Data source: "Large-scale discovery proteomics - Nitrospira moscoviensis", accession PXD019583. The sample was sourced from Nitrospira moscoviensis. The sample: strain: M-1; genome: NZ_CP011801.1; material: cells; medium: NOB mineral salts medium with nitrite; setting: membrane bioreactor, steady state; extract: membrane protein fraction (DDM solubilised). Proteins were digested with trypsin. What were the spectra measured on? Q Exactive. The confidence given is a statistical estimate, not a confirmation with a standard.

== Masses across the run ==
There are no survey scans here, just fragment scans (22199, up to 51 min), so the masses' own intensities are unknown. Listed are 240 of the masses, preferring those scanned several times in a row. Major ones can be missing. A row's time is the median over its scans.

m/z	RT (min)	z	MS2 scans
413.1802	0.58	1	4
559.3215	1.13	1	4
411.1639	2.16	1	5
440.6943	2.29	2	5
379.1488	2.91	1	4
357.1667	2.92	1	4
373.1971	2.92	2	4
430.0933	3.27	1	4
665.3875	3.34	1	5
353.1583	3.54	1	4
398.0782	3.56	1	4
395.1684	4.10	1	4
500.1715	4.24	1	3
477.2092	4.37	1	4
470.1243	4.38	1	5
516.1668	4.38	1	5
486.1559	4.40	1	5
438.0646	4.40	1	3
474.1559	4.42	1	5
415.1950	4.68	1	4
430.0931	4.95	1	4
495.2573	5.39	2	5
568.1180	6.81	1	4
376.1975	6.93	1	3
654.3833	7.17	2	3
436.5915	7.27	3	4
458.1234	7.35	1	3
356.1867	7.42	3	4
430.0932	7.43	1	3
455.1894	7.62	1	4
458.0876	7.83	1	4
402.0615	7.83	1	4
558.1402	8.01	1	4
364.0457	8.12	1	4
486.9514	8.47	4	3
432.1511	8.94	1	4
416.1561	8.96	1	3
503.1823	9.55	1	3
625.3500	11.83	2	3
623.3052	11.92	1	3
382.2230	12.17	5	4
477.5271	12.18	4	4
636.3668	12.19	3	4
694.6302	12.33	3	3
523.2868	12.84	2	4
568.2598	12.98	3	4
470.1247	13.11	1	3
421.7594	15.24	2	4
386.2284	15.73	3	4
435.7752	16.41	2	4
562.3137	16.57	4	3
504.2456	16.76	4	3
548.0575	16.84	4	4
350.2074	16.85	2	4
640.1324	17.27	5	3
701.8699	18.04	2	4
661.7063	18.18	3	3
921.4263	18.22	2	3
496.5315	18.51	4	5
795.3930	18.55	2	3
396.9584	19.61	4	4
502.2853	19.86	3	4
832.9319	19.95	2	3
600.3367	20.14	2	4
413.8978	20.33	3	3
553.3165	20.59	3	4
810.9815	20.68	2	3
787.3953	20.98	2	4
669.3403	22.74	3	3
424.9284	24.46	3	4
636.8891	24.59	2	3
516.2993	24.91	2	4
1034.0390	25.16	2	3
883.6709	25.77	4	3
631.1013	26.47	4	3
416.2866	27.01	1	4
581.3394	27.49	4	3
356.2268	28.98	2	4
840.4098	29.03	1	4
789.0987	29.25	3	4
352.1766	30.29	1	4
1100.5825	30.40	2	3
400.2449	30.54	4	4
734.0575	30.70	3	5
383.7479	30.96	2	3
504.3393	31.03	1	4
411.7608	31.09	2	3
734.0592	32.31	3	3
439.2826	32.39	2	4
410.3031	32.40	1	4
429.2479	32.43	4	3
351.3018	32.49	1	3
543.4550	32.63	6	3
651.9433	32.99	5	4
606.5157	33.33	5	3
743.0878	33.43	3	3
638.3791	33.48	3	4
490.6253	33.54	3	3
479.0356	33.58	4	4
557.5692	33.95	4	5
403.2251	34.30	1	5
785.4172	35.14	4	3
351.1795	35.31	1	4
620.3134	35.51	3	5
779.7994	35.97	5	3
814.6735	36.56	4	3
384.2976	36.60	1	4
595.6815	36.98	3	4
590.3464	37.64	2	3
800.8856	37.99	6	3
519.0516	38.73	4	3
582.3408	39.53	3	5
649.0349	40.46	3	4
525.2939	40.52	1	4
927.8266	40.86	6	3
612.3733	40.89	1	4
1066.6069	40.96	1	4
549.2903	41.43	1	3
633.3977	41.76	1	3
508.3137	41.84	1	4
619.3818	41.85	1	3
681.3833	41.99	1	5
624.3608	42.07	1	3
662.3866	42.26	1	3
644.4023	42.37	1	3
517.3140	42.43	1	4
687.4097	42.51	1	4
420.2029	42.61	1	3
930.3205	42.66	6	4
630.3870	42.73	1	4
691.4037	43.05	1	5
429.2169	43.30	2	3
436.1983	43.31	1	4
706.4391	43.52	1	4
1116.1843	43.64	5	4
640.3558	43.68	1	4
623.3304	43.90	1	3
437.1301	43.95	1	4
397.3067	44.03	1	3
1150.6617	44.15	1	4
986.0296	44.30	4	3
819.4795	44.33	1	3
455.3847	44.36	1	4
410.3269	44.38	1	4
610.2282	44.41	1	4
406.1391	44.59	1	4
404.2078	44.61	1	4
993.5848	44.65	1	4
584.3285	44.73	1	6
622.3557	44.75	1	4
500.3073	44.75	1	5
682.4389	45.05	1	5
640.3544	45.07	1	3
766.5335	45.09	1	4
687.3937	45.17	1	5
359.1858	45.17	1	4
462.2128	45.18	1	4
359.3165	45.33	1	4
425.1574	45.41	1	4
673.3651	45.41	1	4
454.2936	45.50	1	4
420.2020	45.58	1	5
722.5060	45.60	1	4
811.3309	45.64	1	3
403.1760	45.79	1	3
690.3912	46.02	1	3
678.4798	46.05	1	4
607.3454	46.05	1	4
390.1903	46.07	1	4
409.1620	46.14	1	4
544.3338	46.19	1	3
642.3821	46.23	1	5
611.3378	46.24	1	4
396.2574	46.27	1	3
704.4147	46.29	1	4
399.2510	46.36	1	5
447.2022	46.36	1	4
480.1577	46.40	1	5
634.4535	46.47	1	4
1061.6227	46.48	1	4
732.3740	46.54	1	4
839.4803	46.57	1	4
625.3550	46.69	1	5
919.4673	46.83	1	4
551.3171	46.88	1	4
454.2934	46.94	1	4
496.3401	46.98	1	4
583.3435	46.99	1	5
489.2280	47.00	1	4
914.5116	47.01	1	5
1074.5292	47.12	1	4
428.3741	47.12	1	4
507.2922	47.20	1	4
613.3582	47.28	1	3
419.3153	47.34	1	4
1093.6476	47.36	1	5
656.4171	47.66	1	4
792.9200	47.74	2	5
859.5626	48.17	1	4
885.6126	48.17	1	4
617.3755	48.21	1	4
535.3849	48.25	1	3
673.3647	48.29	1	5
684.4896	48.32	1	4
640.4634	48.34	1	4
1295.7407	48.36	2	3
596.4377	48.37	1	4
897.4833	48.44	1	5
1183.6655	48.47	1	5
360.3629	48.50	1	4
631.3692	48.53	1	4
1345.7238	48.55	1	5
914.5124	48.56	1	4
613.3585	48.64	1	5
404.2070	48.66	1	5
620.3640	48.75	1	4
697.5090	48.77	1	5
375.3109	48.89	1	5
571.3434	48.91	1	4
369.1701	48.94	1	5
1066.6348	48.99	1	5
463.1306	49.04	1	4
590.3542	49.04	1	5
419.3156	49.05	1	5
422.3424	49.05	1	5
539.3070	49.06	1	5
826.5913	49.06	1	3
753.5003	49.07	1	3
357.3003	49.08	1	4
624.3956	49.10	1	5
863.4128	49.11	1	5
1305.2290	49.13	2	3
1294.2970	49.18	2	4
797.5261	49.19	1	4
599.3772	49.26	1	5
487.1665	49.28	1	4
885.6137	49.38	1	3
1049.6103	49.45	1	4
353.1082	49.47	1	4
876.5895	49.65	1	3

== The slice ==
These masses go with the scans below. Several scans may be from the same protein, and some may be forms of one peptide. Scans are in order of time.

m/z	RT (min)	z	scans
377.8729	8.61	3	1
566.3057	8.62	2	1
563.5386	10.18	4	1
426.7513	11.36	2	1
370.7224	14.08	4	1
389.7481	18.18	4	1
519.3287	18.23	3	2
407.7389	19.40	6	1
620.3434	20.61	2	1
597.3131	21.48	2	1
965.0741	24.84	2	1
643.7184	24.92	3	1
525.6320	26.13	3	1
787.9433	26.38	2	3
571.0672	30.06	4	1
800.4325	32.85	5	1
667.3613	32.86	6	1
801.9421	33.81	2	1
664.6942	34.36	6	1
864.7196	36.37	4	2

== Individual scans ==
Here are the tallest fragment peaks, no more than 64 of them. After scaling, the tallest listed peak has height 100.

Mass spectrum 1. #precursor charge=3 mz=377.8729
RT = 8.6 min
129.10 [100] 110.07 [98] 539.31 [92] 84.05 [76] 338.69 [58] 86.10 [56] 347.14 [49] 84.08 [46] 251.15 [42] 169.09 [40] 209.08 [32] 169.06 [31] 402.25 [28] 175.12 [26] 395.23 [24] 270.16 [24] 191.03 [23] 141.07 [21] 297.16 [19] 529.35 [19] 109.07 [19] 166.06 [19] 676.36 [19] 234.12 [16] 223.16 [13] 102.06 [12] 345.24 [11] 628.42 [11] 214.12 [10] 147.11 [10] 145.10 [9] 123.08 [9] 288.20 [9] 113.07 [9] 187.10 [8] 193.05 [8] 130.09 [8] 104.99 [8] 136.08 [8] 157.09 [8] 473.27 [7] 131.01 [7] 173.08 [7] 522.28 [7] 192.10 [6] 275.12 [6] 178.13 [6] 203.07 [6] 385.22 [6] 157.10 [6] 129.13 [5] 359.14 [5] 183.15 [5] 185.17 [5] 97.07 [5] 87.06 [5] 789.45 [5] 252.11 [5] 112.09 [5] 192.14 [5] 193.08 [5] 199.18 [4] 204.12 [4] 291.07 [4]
Labelled peaks:
- y1, 175.12
- y2, 288.20
- y3, 402.25
- y4, 539.31
- y4++, 270.16
- y5, 676.36
- y5++, 338.69
- y6, 789.45
- y6++, 395.23
- y8++, 473.27
- b6++, 297.16
- y3-NH3, 385.22
- y4-NH3, 522.28
- b2-H2O, 169.06
- a1, 102.06
- internal GV-CO, 129.10
- internal GV, 157.10
- internal GGV, 214.12
- internal LH-CO, 223.16
- internal LH, 251.15
- internal HN, 252.11
- internal HH, 275.12
- E-H2O immonium, 84.05
- L/I immonium, 86.10
- N immonium, 87.06
- H immonium, 110.07
- R-NH3 immonium, 112.09
Assignment: EGGVLHHNLR (confidence 0.99)

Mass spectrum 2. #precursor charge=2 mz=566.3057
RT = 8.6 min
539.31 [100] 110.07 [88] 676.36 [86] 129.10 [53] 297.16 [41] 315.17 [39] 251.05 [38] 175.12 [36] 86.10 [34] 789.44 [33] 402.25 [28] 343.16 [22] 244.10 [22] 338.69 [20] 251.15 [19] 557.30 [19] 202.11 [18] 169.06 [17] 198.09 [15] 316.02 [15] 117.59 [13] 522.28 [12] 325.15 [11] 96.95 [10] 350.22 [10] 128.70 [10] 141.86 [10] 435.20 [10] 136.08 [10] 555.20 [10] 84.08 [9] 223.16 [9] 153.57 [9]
Same neutral mass as scan 1, at another charge and at about the same time. Recurring here: that scan's b6++, y1, y3, y4, y5, y5++ and y6.
Labelled peaks:
- y1, 175.12
- y3, 402.25
- y4, 539.31
- y5, 676.36
- y5++, 338.69
- y6, 789.44
- b3, 244.10
- b4, 343.16
- b6++, 297.16
- y4-NH3, 522.28
- b2-H2O, 169.06
- b4-H2O, 325.15
- a4, 315.17
- precursor-H2O++, 557.30
- internal LH-CO, 223.16
- internal LH, 251.15
- L/I immonium, 86.10
- H immonium, 110.07
Assignment: EGGVLHHNLR (confidence 0.99)

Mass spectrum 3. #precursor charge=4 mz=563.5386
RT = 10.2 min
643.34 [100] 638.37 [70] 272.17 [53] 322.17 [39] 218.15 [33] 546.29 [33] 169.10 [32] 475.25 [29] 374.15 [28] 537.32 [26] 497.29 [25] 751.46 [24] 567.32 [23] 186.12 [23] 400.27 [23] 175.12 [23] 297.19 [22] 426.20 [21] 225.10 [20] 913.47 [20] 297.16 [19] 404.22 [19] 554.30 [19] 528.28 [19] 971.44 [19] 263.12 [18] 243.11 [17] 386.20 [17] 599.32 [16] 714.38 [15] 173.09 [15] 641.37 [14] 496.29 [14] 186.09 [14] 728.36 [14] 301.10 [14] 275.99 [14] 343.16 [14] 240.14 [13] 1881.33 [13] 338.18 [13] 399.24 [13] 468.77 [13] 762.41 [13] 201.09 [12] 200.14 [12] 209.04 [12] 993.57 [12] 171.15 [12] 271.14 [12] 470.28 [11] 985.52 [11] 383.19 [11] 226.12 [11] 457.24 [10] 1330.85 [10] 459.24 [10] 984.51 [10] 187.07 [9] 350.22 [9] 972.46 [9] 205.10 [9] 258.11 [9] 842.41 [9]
Labelled peaks:
- y2, 218.15
- y4, 404.22
- y5, 475.25
- y6, 546.29
- y7, 643.34
- y7++, 322.17
- y8, 714.38
- y11, 913.47
- y12, 984.51
- y18++, 762.41
- b2, 186.12
- b4, 386.20
- b5, 457.24
- b6, 528.28
- b7, 599.32
- b8, 728.36
- b10, 842.41
- b11, 971.44
- y2-H2O, 200.14
- b2-NH3, 169.10
- b3-H2O, 297.16
- internal AAP, 240.14
- internal AEG, 258.11
- internal AGAA, 271.14
- internal PAK, 297.19
- internal EAAA, 343.16
- internal PAAGE, 426.20
- internal PAKAGA, 496.29
Assignment: GKEAAAAEGGEPAKAGAAAPAAGEAK (confidence 0.99)

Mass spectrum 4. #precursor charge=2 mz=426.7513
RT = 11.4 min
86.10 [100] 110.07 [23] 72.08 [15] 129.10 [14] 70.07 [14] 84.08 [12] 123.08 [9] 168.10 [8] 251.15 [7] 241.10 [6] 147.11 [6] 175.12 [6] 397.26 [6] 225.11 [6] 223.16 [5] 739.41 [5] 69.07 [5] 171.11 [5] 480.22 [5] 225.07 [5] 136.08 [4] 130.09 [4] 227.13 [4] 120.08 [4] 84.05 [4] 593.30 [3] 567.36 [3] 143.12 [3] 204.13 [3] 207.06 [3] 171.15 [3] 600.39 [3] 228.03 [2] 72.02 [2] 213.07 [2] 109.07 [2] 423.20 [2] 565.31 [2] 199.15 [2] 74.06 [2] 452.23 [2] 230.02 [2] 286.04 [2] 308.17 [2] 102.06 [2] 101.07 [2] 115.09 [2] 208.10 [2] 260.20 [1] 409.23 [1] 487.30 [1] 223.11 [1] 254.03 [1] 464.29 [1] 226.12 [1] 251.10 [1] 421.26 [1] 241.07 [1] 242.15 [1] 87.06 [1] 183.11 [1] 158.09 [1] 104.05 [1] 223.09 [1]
Labelled peaks:
- y1, 147.11
- y2, 260.20
- y3, 397.26
- y5, 567.36
- y7, 739.41
- b2, 171.11
- b6, 593.30
- y1-H2O, 129.10
- y1-NH3, 130.09
- a2, 143.12
- a6, 565.31
- internal IH-CO, 223.16
- internal IH, 251.15
- internal GIH, 308.17
- internal GIHL, 421.26
- internal DGIH, 423.20
- K-NH3 immonium, 84.08
- L/I immonium, 86.10
- H immonium, 110.07
Assignment: IGDGIHLK (confidence 0.99)

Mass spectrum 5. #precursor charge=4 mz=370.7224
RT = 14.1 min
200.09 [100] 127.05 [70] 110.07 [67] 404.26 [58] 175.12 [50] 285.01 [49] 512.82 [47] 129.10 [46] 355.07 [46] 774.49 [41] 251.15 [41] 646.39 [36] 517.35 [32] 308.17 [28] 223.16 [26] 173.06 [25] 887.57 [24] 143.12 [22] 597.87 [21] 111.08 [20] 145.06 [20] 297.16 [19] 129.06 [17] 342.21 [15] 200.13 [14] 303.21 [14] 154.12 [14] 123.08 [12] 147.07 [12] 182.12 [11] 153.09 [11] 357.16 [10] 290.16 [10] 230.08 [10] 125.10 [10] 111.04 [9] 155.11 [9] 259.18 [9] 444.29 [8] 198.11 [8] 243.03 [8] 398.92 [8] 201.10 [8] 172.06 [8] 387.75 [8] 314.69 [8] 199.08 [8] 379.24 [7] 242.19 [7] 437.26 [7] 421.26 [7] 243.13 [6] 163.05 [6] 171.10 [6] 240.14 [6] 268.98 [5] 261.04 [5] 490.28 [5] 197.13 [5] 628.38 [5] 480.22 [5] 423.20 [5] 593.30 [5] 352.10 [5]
Relative to scan 4, the neutral mass is about 627.37 Da heavier. Shared peaks include that scan's b6. Shifted by that mass: that scan's y1 to 774.49 (y6 here), y2 to 887.57 (y7 here).
Labelled peaks:
- y1, 175.12
- y2, 303.21
- y3, 404.26
- y4, 517.35
- y4++, 259.18
- y5, 646.39
- y6, 774.49
- y6++, 387.75
- y7, 887.57
- y7++, 444.29
- y8++, 512.82
- y8+++, 342.21
- y10++, 597.87
- y10+++, 398.92
- y11+++, 437.26
- b6, 593.30
- b6++, 297.16
- y5-H2O, 628.38
- y5-H2O++, 314.69
- a2, 143.12
- internal GD-CO, 145.06
- internal GD, 173.06
- internal IH-CO, 223.16
- internal GDG, 230.08
- internal LK, 242.19
- internal IH, 251.15
- internal GIH, 308.17
- internal HLK, 379.24
- internal GIHL, 421.26
- internal DGIH, 423.20
- H immonium, 110.07
Assignment: IGDGIHLKEITKR (confidence 0.99)

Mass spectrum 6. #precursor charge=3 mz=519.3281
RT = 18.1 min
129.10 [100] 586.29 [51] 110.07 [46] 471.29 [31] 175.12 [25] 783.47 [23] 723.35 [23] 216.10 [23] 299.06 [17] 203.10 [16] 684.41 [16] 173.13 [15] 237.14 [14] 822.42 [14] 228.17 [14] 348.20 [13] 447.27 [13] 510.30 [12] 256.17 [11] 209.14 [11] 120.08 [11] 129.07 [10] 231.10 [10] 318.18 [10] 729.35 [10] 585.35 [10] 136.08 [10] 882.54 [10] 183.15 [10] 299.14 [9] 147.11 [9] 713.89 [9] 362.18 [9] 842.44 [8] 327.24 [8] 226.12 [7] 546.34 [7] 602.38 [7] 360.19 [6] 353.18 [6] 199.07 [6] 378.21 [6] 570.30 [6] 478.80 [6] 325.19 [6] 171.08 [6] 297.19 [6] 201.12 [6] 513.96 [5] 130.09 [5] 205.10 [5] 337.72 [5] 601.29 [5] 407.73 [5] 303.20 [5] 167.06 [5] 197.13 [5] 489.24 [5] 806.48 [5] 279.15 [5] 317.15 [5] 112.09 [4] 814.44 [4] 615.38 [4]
Labelled peaks:
- y1, 147.11
- y3, 303.20
- y5, 471.29
- y8, 684.41
- y9, 783.47
- y10, 882.54
- y11++, 510.30
- y13++, 615.38
- b2, 228.17
- b3, 327.24
- b6++, 337.72
- y1-H2O, 129.10
- y1-NH3, 130.09
- internal PAG, 226.12
- internal VVG, 256.17
- internal GVPA, 325.19
- internal PIH, 348.20
- internal VPIH, 447.27
- internal PIHVV, 546.34
- H immonium, 110.07
Assignment: VKVPIHVVGGVPAGVK (confidence 0.99)

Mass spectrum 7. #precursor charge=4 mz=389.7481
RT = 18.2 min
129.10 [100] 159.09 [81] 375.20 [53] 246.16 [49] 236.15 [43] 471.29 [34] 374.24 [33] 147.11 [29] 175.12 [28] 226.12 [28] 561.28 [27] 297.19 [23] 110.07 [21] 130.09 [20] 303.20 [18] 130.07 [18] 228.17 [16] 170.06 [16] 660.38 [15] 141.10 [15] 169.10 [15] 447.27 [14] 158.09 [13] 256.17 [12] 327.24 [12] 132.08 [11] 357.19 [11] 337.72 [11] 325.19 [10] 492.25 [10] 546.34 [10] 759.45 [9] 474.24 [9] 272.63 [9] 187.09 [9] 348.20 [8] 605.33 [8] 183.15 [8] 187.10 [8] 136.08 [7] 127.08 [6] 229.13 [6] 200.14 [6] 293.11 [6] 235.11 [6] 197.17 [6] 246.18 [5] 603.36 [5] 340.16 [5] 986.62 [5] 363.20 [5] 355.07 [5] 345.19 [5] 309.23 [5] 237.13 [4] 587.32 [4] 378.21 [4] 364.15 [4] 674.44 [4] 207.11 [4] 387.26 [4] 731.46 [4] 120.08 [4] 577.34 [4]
Same neutral mass as scan 6, in a different charge state and at about the same time. Recurring here: scan 6's b2, b3, b6++, y1, y3 and y5.
Labelled peaks:
- y1, 147.11
- y2, 246.18
- y3, 303.20
- y4, 374.24
- y5, 471.29
- y5++, 236.15
- b2, 228.17
- b3, 327.24
- b6, 674.44
- b6++, 337.72
- b7++, 387.26
- b10, 986.62
- y1-H2O, 129.10
- y1-NH3, 130.09
- b3-H2O, 309.23
- internal PAG, 226.12
- internal VVG, 256.17
- internal GVPA, 325.19
- internal PIH, 348.20
- internal VPIH, 447.27
- internal PIHVV, 546.34
- internal PIHVVG, 603.36
- H immonium, 110.07
Assignment: VKVPIHVVGGVPAGVK (confidence 0.99)
Another precursor seems to contribute: KAYELWEAR, 3+, precursor 389.21. Ions: y1 175.12, b2 200.14, y2 246.16, b3 363.20, y3 375.20, b4 492.25, y4 561.28, b5 605.33

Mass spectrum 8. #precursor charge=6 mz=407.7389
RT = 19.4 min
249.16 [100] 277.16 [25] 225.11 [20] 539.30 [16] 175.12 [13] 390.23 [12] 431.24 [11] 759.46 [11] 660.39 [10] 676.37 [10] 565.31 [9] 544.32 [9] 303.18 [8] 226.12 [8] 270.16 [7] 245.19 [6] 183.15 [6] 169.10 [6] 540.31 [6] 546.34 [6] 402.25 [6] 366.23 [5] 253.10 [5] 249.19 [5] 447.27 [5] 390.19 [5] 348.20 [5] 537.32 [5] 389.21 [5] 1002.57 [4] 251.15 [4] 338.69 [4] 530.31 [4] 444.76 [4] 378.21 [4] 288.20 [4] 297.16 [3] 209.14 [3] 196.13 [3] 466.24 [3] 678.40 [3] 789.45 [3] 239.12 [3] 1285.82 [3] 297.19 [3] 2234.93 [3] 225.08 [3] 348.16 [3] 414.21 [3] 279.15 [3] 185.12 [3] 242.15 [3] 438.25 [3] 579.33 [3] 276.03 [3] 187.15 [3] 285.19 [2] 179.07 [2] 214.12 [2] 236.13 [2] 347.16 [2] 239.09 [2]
Against scan 1, this peptide measures about 1309.79 Da heavier. Recurring here: that scan's y1, y2, y3, y4, y4++, y5, y5++ and y6.
Labelled peaks:
- y1, 175.12
- y2, 288.20
- y3, 402.25
- y4, 539.30
- y4++, 270.16
- y5, 676.37
- y5++, 338.69
- y6, 789.45
- y7++, 444.76
- y9, 1002.57
- b4, 447.27
- b5, 546.34
- b8, 759.46
- internal VGG, 214.12
- internal PAG, 226.12
- internal GVK, 285.19
- internal PIH, 348.20
Assignment: VPIHVVGGVPAGVKEGGVLHHNLR (confidence 0.90)

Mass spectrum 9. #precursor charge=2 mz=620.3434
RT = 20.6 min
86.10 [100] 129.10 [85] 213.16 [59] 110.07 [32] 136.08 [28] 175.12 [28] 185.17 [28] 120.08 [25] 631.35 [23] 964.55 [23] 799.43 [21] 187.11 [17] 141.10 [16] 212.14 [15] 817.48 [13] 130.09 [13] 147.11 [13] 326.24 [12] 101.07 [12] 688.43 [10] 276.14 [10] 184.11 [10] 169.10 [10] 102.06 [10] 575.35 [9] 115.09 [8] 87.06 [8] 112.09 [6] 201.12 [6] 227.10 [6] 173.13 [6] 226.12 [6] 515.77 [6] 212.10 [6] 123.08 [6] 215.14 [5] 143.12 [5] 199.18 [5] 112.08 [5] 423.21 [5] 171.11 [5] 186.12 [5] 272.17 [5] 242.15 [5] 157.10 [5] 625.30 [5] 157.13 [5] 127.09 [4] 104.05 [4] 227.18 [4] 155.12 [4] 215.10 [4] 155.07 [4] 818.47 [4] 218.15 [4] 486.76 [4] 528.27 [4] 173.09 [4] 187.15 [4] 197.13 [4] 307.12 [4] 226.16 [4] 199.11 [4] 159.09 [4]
Labelled peaks:
- y1, 175.12
- y5, 575.35
- y6, 688.43
- y7, 817.48
- y8, 964.55
- b2, 276.14
- b3, 423.21
- b2-CH4SO, 212.14
- L/I immonium, 86.10
- E immonium, 102.06
- M immonium, 104.05
- R-NH3 immonium, 112.09
- F immonium, 120.08
Assignment: M(+15.99)KFELTVTVR (confidence 0.99)

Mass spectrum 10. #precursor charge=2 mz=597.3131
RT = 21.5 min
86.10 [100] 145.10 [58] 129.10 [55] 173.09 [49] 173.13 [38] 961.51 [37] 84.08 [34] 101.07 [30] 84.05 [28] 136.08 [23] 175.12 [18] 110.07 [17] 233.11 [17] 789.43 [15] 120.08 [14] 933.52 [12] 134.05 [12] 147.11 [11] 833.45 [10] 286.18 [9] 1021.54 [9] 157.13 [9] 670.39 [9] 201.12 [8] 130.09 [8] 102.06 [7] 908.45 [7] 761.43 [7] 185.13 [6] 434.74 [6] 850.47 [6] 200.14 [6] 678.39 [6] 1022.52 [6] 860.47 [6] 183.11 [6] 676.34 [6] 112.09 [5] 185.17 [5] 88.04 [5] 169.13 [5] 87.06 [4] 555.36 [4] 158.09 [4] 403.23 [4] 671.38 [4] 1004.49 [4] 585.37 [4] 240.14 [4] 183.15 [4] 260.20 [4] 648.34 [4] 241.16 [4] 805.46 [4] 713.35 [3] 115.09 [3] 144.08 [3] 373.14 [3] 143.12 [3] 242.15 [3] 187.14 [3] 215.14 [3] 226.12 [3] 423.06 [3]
Labelled peaks:
- y1, 134.05
- y2, 233.11
- y7, 908.45
- y8, 1021.54
- b2, 173.09
- b3, 286.18
- b5, 555.36
- b6, 670.39
- b7, 833.45
- b8, 961.51
- a2, 145.10
- a7, 805.46
- a8, 933.52
- internal AL-CO, 157.13
- internal AL, 185.13
- Q-NH3 immonium, 84.05
- L/I immonium, 86.10
- D immonium, 88.04
- Q immonium, 101.07
- R-NH3 immonium, 112.09
- Y immonium, 136.08
Assignment: TALLRDYQVD (confidence 0.99)

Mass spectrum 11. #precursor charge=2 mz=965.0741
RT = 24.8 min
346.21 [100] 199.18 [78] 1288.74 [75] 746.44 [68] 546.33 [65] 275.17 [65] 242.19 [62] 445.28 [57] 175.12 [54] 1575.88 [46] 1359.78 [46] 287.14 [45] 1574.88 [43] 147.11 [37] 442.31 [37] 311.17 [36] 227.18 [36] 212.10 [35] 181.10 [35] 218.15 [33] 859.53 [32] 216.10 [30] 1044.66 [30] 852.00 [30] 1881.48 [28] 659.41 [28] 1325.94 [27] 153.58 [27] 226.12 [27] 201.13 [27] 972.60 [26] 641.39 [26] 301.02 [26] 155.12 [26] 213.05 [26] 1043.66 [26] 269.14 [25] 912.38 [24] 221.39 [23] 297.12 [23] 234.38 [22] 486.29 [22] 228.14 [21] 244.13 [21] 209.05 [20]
Labelled peaks:
- y1, 147.11
- y2, 218.15
- y3, 275.17
- y4, 346.21
- y5, 445.28
- y6, 546.33
- y7, 659.41
- y8, 746.44
- y9, 859.53
- y10, 972.60
- y11, 1043.66
- y14, 1288.74
- y15, 1359.78
- y17, 1574.88
- y18++, 852.00
- b2, 227.18
- b4, 442.31
- b6, 641.39
- y2-NH3, 201.13
- a2, 199.18
- internal SQ, 216.10
- internal VAG, 228.14
- internal LK, 242.19
- internal SQA, 287.14
- y17 isotope, 1575.88
Assignment: ILKSQAGSTALISLTVAGAK (confidence 0.99)

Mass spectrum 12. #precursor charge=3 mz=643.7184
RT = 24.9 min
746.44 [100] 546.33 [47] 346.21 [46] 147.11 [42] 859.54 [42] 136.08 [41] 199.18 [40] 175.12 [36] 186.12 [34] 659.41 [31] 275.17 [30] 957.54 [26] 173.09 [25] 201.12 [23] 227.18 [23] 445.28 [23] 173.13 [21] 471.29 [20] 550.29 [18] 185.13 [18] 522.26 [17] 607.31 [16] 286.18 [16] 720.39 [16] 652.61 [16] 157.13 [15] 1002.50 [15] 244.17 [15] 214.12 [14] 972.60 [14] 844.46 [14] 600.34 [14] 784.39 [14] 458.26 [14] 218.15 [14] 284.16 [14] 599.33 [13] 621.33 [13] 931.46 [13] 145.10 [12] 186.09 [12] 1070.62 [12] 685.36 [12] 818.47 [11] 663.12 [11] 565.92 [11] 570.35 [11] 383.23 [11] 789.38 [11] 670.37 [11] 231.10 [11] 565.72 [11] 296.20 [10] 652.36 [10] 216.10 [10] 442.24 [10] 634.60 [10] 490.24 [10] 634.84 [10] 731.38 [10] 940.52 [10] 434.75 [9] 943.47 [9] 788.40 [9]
Same neutral mass as scan 11, at another charge and at about the same time. Recurring here: scan 11's y2, y3, y4, y5, y6, y7, y8 and y10.
Labelled peaks:
- y1, 147.11
- y2, 218.15
- y3, 275.17
- y4, 346.21
- y5, 445.28
- y6, 546.33
- y7, 659.41
- y8, 746.44
- y10, 972.60
- b2, 227.18
- b10, 957.54
- b11, 1070.62
- y2-NH3, 201.12
- b9-H2O++, 434.75
- a2, 199.18
- internal TA-CO, 145.10
- internal AL-CO, 157.13
- internal TA, 173.09
- internal AL, 185.13
- internal SQ, 216.10
- internal TAL, 286.18
Assignment: ILKSQAGSTALISLTVAGAK (confidence 0.99)
Another precursor seems to contribute: VRADKNVNAGFNAATEEYVDM(+15.99)IK, 4+, precursor 643.57. Ions: b4 442.24, y4 522.26, y5 621.33, y6 784.39

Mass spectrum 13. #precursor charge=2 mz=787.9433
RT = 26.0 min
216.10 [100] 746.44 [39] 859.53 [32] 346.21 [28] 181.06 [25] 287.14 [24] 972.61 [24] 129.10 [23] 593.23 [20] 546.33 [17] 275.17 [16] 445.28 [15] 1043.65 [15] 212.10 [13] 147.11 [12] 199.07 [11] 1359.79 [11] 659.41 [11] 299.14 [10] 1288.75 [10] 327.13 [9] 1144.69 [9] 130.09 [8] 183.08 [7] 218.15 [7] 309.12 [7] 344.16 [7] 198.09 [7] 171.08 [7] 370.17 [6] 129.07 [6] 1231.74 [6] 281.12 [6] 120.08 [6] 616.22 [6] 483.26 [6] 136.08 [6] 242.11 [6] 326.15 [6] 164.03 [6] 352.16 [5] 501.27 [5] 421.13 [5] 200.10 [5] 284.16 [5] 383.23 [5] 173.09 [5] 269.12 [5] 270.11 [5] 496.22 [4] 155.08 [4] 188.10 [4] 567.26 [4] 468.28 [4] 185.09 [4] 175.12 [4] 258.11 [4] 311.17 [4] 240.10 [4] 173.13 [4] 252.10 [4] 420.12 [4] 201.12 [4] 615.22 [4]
Compared with scan 12, the neutral mass is about 354.26 Da lighter. The peaks in common include that scan's y2, y3, y4, y5, y6, y7, y8 and y10.
Labelled peaks:
- y1, 147.11
- y2, 218.15
- y3, 275.17
- y4, 346.21
- y5, 445.28
- y6, 546.33
- y7, 659.41
- y8, 746.44
- y9, 859.53
- y10, 972.61
- y11, 1043.65
- y12, 1144.69
- y13, 1231.74
- y14, 1288.75
- y15, 1359.79
- b2, 216.10
- b3, 287.14
- b4, 344.16
- y1-H2O, 129.10
- y1-NH3, 130.09
- y2-NH3, 201.12
- b2-H2O, 198.09
- b2-NH3, 199.07
- b3-H2O, 269.12
- b3-NH3, 270.11
- b4-H2O, 326.15
- b4-NH3, 327.13
- a2, 188.10
- internal AG, 129.07
- internal TA-H2O, 155.08
- internal TA, 173.09
- internal QA, 200.10
Assignment: SQAGSTALISLTVAGAK (confidence 0.99)

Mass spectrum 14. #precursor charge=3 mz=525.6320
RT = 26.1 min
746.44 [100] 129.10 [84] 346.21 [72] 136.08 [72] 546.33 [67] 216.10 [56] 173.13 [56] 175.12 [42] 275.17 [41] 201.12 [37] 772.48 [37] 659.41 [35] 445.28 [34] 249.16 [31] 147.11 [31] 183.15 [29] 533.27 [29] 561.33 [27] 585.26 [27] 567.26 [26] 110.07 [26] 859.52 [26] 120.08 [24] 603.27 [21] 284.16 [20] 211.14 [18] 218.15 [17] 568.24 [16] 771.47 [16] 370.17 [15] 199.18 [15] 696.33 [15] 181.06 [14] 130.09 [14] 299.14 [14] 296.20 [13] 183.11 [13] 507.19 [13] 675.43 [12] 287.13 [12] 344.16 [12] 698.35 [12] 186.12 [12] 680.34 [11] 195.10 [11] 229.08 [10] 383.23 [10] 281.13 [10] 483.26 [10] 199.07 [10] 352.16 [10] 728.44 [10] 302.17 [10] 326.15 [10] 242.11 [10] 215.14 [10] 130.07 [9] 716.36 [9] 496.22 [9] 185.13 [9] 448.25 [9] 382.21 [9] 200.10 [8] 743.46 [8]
Same neutral mass as scan 13, in a different charge state and at about the same time. Shared peaks include that scan's y2, y3, y4, y5, y6, y7, y8 and y9.
Labelled peaks:
- y1, 147.11
- y2, 218.15
- y3, 275.17
- y4, 346.21
- y5, 445.28
- y6, 546.33
- y7, 659.41
- y8, 746.44
- y9, 859.52
- b2, 216.10
- b3, 287.13
- b4, 344.16
- b7, 603.27
- b8, 716.36
- y1-H2O, 129.10
- y1-NH3, 130.09
- y2-NH3, 201.12
- y8-H2O, 728.44
- b2-NH3, 199.07
- b4-H2O, 326.15
- b7-H2O, 585.26
- b8-H2O, 698.35
- internal AL, 185.13
- internal QA, 200.10
- internal LT, 215.14
- internal SLT-H2O, 284.16
- internal SLT, 302.17
Assignment: SQAGSTALISLTVAGAK (confidence 0.99)

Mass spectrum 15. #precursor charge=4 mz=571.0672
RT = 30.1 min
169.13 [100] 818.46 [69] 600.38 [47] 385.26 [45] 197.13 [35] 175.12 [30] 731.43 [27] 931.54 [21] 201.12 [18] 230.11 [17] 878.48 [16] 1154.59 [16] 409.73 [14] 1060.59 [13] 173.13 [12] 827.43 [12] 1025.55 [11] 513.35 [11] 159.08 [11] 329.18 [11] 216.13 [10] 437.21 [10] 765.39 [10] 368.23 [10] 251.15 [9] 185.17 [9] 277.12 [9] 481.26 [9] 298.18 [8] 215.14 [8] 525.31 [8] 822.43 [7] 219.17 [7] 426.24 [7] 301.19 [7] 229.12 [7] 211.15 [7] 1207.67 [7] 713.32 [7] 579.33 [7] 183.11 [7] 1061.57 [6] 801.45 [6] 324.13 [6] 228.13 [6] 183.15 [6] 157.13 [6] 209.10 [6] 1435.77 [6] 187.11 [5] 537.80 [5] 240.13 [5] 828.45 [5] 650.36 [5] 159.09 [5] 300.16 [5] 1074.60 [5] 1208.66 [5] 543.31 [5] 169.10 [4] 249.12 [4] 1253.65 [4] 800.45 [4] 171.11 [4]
Labelled peaks:
- y1, 175.12
- y3, 385.26
- y4, 513.35
- y5, 600.38
- y6, 731.43
- y7, 818.46
- y7++, 409.73
- y8, 931.54
- y9, 1060.59
- y12, 1435.77
- y14++, 822.43
- b2, 197.13
- b3, 298.18
- b5, 426.24
- b6, 525.31
- b10++, 481.26
- b11, 1074.60
- b11++, 537.80
- y3-NH3, 368.23
- y7-H2O, 800.45
- a2, 169.13
- internal TG, 159.08
- internal AV, 171.11
- internal VT-CO, 173.13
- internal VT-H2O, 183.11
- internal PI-CO, 183.15
- internal VT, 201.12
- internal HA, 209.10
- internal PI, 211.15
- internal SK, 216.13
- internal GAV, 228.13
- internal DL, 229.12
- internal TGA, 230.11
- internal FE-CO, 249.12
- internal LH, 251.15
- internal FE, 277.12
- internal ADL, 300.16
- internal HAD, 324.13
- internal VTGA, 329.18
- internal LHAD, 437.21
Assignment: PVTGAVLHADLFEISMSKPIR (confidence 0.99)

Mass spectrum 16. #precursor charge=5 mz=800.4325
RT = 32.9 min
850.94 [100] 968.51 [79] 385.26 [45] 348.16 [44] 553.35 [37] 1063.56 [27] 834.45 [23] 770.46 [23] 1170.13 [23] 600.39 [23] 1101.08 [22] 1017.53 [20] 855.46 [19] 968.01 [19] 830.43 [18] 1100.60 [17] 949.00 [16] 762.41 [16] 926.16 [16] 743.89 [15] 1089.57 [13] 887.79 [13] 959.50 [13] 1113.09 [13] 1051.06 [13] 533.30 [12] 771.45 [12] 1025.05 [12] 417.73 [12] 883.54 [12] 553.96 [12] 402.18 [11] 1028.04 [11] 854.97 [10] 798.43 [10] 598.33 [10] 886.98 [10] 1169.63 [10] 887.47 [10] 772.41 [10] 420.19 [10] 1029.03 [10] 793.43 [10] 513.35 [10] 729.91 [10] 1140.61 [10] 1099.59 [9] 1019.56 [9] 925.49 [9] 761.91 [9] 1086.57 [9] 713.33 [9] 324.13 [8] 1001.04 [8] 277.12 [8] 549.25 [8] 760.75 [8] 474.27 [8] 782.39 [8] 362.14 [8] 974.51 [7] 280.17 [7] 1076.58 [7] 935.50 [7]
Labelled peaks:
- y3, 385.26
- y4, 513.35
- y5, 600.39
- y7, 834.45
- y7++, 417.73
- y8++, 474.27
- y9, 1076.58
- y13++, 761.91
- y14++, 830.43
- y14+++, 553.96
- y15++, 886.98
- y19++, 1051.06
- y20++, 1100.60
- b11++, 598.33
- b13++, 743.89
- b14++, 793.43
- b15++, 850.94
- b17++, 949.00
- b19++, 1028.04
- b20++, 1063.56
- b21++, 1113.09
- b22++, 1169.63
- b25+++, 887.79
- b26+++, 925.49
- b27+++, 974.51
- b28+++, 1017.53
- y7-CH4SO, 770.46
- y8-CH4SO, 883.54
- y13-CH4SO++, 729.91
- y14-CH4SO++, 798.43
- y21-NH3++, 1140.61
- internal FE, 277.12
- internal HAD, 324.13
- y13++ isotope, 762.41
- b22++ isotope, 1170.13
Assignment: SAPNRTALLRDYQVDPVTGAVLHADLFEISM(+15.99)SKPIR selected as M+1 (confidence 0.99)

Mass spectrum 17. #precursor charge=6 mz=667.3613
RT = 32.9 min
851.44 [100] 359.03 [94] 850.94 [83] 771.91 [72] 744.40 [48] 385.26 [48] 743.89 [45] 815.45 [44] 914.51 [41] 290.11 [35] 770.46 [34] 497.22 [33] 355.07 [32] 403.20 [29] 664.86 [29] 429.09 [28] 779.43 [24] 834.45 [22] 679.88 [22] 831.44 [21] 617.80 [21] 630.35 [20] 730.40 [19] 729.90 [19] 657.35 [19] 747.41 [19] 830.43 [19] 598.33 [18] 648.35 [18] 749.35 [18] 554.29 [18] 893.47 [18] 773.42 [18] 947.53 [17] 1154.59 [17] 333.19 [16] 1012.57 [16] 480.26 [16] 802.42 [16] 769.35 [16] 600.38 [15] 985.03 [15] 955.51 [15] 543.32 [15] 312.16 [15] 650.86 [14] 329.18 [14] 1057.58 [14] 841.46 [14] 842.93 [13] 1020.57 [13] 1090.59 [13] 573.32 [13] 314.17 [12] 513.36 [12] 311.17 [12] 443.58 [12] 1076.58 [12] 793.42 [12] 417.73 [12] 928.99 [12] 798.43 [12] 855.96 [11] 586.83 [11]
Labelled peaks:
- y3, 385.26
- y4, 513.36
- y5, 600.38
- y6, 747.41
- y7, 834.45
- y7++, 417.73
- y8, 947.53
- y9, 1076.58
- y14++, 830.43
- y17+++, 648.35
- b6++, 314.17
- b11++, 598.33
- b12++, 679.88
- b13++, 743.89
- b14++, 793.42
- b15++, 850.94
- y6-NH3, 730.40
- y7-CH4SO, 770.46
- y14-CH4SO++, 798.43
- internal VDP, 312.16
- internal VTGA, 329.18
- b13++ isotope, 744.40
- b15++ isotope, 851.44
Assignment: SAPNRTALLRDYQVDPVTGAVLHADLFEISM(+15.99)SKPIR selected as M+2 (confidence 0.90)

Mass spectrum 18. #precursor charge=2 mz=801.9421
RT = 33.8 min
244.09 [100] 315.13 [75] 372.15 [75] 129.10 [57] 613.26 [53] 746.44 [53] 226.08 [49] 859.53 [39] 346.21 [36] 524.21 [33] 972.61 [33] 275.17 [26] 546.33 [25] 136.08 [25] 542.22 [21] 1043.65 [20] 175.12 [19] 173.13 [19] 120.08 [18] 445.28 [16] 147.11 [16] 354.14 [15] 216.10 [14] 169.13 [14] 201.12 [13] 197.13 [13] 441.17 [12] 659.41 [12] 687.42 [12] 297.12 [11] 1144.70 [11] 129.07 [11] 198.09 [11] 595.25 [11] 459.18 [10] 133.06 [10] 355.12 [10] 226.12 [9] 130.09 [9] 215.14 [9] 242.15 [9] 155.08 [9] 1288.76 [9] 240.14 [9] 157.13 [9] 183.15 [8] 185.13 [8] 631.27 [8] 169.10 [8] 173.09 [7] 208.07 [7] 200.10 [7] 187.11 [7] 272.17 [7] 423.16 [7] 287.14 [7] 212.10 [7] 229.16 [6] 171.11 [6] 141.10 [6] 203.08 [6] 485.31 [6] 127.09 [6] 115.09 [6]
Against scan 14, this peptide measures about 28.00 Da heavier. The peaks in common include that scan's y1, y3, y4, y5, y6, y7, y8 and y9. Shifted by that mass: that scan's b2 to 244.09, b3 to 315.13, b4 to 372.15, b7 to 631.27.
Labelled peaks:
- y1, 147.11
- y3, 275.17
- y4, 346.21
- y5, 445.28
- y6, 546.33
- y7, 659.41
- y8, 746.44
- y9, 859.53
- y10, 972.61
- y11, 1043.65
- y12, 1144.70
- y14, 1288.76
- b2, 244.09
- b3, 315.13
- b4, 372.15
- b5, 459.18
- b7, 631.27
- y1-H2O, 129.10
- y1-NH3, 130.09
- y2-NH3, 201.12
- b2-H2O, 226.08
- b3-H2O, 297.12
- b4-H2O, 354.14
- b4-NH3, 355.12
- b5-H2O, 441.17
- b6-H2O, 542.22
- b7-H2O, 613.26
- a2, 216.10
- a3, 287.14
- internal AG, 129.07
- internal TA-H2O, 155.08
- internal AL-CO, 157.13
- internal VA, 171.11
- internal TA, 173.09
- internal AL, 185.13
- internal LT-H2O, 197.13
- internal QA, 200.10
- internal LT, 215.14
Assignment: (+27.99)-SQAGSTALISLTVAGAK (confidence 0.90)

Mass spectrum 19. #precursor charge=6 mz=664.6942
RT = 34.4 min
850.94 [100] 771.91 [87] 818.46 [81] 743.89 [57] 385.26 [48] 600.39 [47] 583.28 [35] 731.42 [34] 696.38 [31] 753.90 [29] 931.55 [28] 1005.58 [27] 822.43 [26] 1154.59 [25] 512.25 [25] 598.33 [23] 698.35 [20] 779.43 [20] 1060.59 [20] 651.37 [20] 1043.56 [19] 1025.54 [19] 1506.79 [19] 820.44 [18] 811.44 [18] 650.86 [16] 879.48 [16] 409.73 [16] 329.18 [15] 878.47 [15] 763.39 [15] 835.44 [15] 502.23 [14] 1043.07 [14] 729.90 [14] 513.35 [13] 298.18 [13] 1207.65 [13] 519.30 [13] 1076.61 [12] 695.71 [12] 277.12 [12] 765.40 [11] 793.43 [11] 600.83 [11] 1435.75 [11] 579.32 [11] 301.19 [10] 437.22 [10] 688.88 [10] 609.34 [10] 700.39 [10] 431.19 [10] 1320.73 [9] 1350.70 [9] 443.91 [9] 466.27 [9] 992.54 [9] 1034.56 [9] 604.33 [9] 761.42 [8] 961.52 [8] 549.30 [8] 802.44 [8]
Labelled peaks:
- y3, 385.26
- y4, 513.35
- y5, 600.39
- y6, 731.42
- y7, 818.46
- y7++, 409.73
- y8, 931.55
- y8++, 466.27
- y9, 1060.59
- y10, 1207.65
- y10++, 604.33
- y11, 1320.73
- y12, 1435.75
- y13, 1506.79
- y13++, 753.90
- y14++, 822.43
- y18++, 992.54
- y19++, 1043.07
- y19+++, 695.71
- b7, 698.35
- b8, 811.44
- b11++, 598.33
- b13++, 743.89
- b14++, 793.43
- b15++, 850.94
- y9-NH3, 1043.56
- y19-NH3++, 1034.56
- internal FE, 277.12
- internal PVT, 298.18
- internal VTGA, 329.18
- internal LHAD, 437.22
Assignment: SAPNRTALLRDYQVDPVTGAVLHADLFEISMSKPIR selected as M+2 (confidence 0.99)

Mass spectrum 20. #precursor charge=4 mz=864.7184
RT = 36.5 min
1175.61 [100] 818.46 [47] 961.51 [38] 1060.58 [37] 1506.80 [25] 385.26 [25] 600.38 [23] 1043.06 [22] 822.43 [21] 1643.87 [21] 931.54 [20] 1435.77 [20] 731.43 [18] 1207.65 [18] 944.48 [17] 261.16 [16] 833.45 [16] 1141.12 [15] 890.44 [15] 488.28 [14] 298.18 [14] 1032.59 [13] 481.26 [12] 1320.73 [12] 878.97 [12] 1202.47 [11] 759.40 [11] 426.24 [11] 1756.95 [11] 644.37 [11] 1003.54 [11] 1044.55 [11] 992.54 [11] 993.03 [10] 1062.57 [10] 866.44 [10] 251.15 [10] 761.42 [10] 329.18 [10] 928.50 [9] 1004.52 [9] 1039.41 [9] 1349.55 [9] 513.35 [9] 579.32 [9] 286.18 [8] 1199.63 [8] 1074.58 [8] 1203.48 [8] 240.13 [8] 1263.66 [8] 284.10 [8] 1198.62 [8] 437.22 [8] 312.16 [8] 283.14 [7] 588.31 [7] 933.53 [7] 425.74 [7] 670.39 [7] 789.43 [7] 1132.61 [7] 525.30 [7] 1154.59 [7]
Against scan 15, this peptide measures about 1174.60 Da heavier. Recurring here: that scan's y3, y4, y5, y6, y7, y8, y12 and y14++.
Labelled peaks:
- y3, 385.26
- y4, 513.35
- y5, 600.38
- y6, 731.43
- y7, 818.46
- y8, 931.54
- y10, 1207.65
- y11, 1320.73
- y12, 1435.77
- y13, 1506.80
- y14, 1643.87
- y14++, 822.43
- y15, 1756.95
- y15++, 878.97
- y18++, 992.54
- y19++, 1043.06
- y21++, 1141.12
- b3, 286.18
- b6, 670.39
- b7, 833.45
- b8, 961.51
- b8++, 481.26
- b9, 1060.58
- b10, 1175.61
- b10++, 588.31
- b22++, 1198.62
- y21-NH3++, 1132.61
- b8-NH3, 944.48
- a9, 1032.59
- internal LH, 251.15
- internal PVT, 298.18
- internal VDP, 312.16
- internal VTGA, 329.18
- internal PVTGA, 426.24
- internal LHAD, 437.22
- internal PVTGAV, 525.30
Assignment: TALLRDYQVDPVTGAVLHADLFEISMSKPIR (confidence 0.99)

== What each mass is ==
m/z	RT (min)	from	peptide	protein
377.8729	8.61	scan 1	EGGVLHHNLR	rplY
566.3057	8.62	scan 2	EGGVLHHNLR	rplY
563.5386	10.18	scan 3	GKEAAAAEGGEPAKAGAAAPAAGEAK	rplY
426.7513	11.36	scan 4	IGDGIHLK	rplY
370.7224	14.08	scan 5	IGDGIHLKEITKR	rplY
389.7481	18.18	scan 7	VKVPIHVVGGVPAGVK	rplY
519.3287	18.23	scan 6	VKVPIHVVGGVPAGVK	rplY
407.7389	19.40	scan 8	VPIHVVGGVPAGVKEGGVLHHNLR	rplY
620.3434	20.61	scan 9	M(+15.99)KFELTVTVR	rplY
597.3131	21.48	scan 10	TALLRDYQVD	rplY
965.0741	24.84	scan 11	ILKSQAGSTALISLTVAGAK	rplY
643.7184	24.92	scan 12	ILKSQAGSTALISLTVAGAK	rplY
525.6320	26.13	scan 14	SQAGSTALISLTVAGAK	rplY
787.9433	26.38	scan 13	SQAGSTALISLTVAGAK	rplY
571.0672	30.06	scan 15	PVTGAVLHADLFEISMSKPIR	rplY
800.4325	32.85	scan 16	SAPNRTALLRDYQVDPVTGAVLHADLFEISM(+15.99)SKPIR selected as M+1	rplY
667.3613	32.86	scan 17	SAPNRTALLRDYQVDPVTGAVLHADLFEISM(+15.99)SKPIR selected as M+2	rplY
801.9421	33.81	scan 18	(+27.99)-SQAGSTALISLTVAGAK	rplY
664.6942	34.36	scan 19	SAPNRTALLRDYQVDPVTGAVLHADLFEISMSKPIR selected as M+2	rplY
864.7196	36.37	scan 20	TALLRDYQVDPVTGAVLHADLFEISMSKPIR	rplY

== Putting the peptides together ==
- Scans 1, 2, 3, 4, 5, 6, 7, 8, 9, 10, 11, 12, 13, 14, 15, 16, 17, 18, 19 and 20: 13 peptides of Large ribosomal subunit protein bL25 (rplY, A0A0K2G7Z5). These scans cover residues 1-10, 50-131, 155-167 and 212-237 of its 260 residues.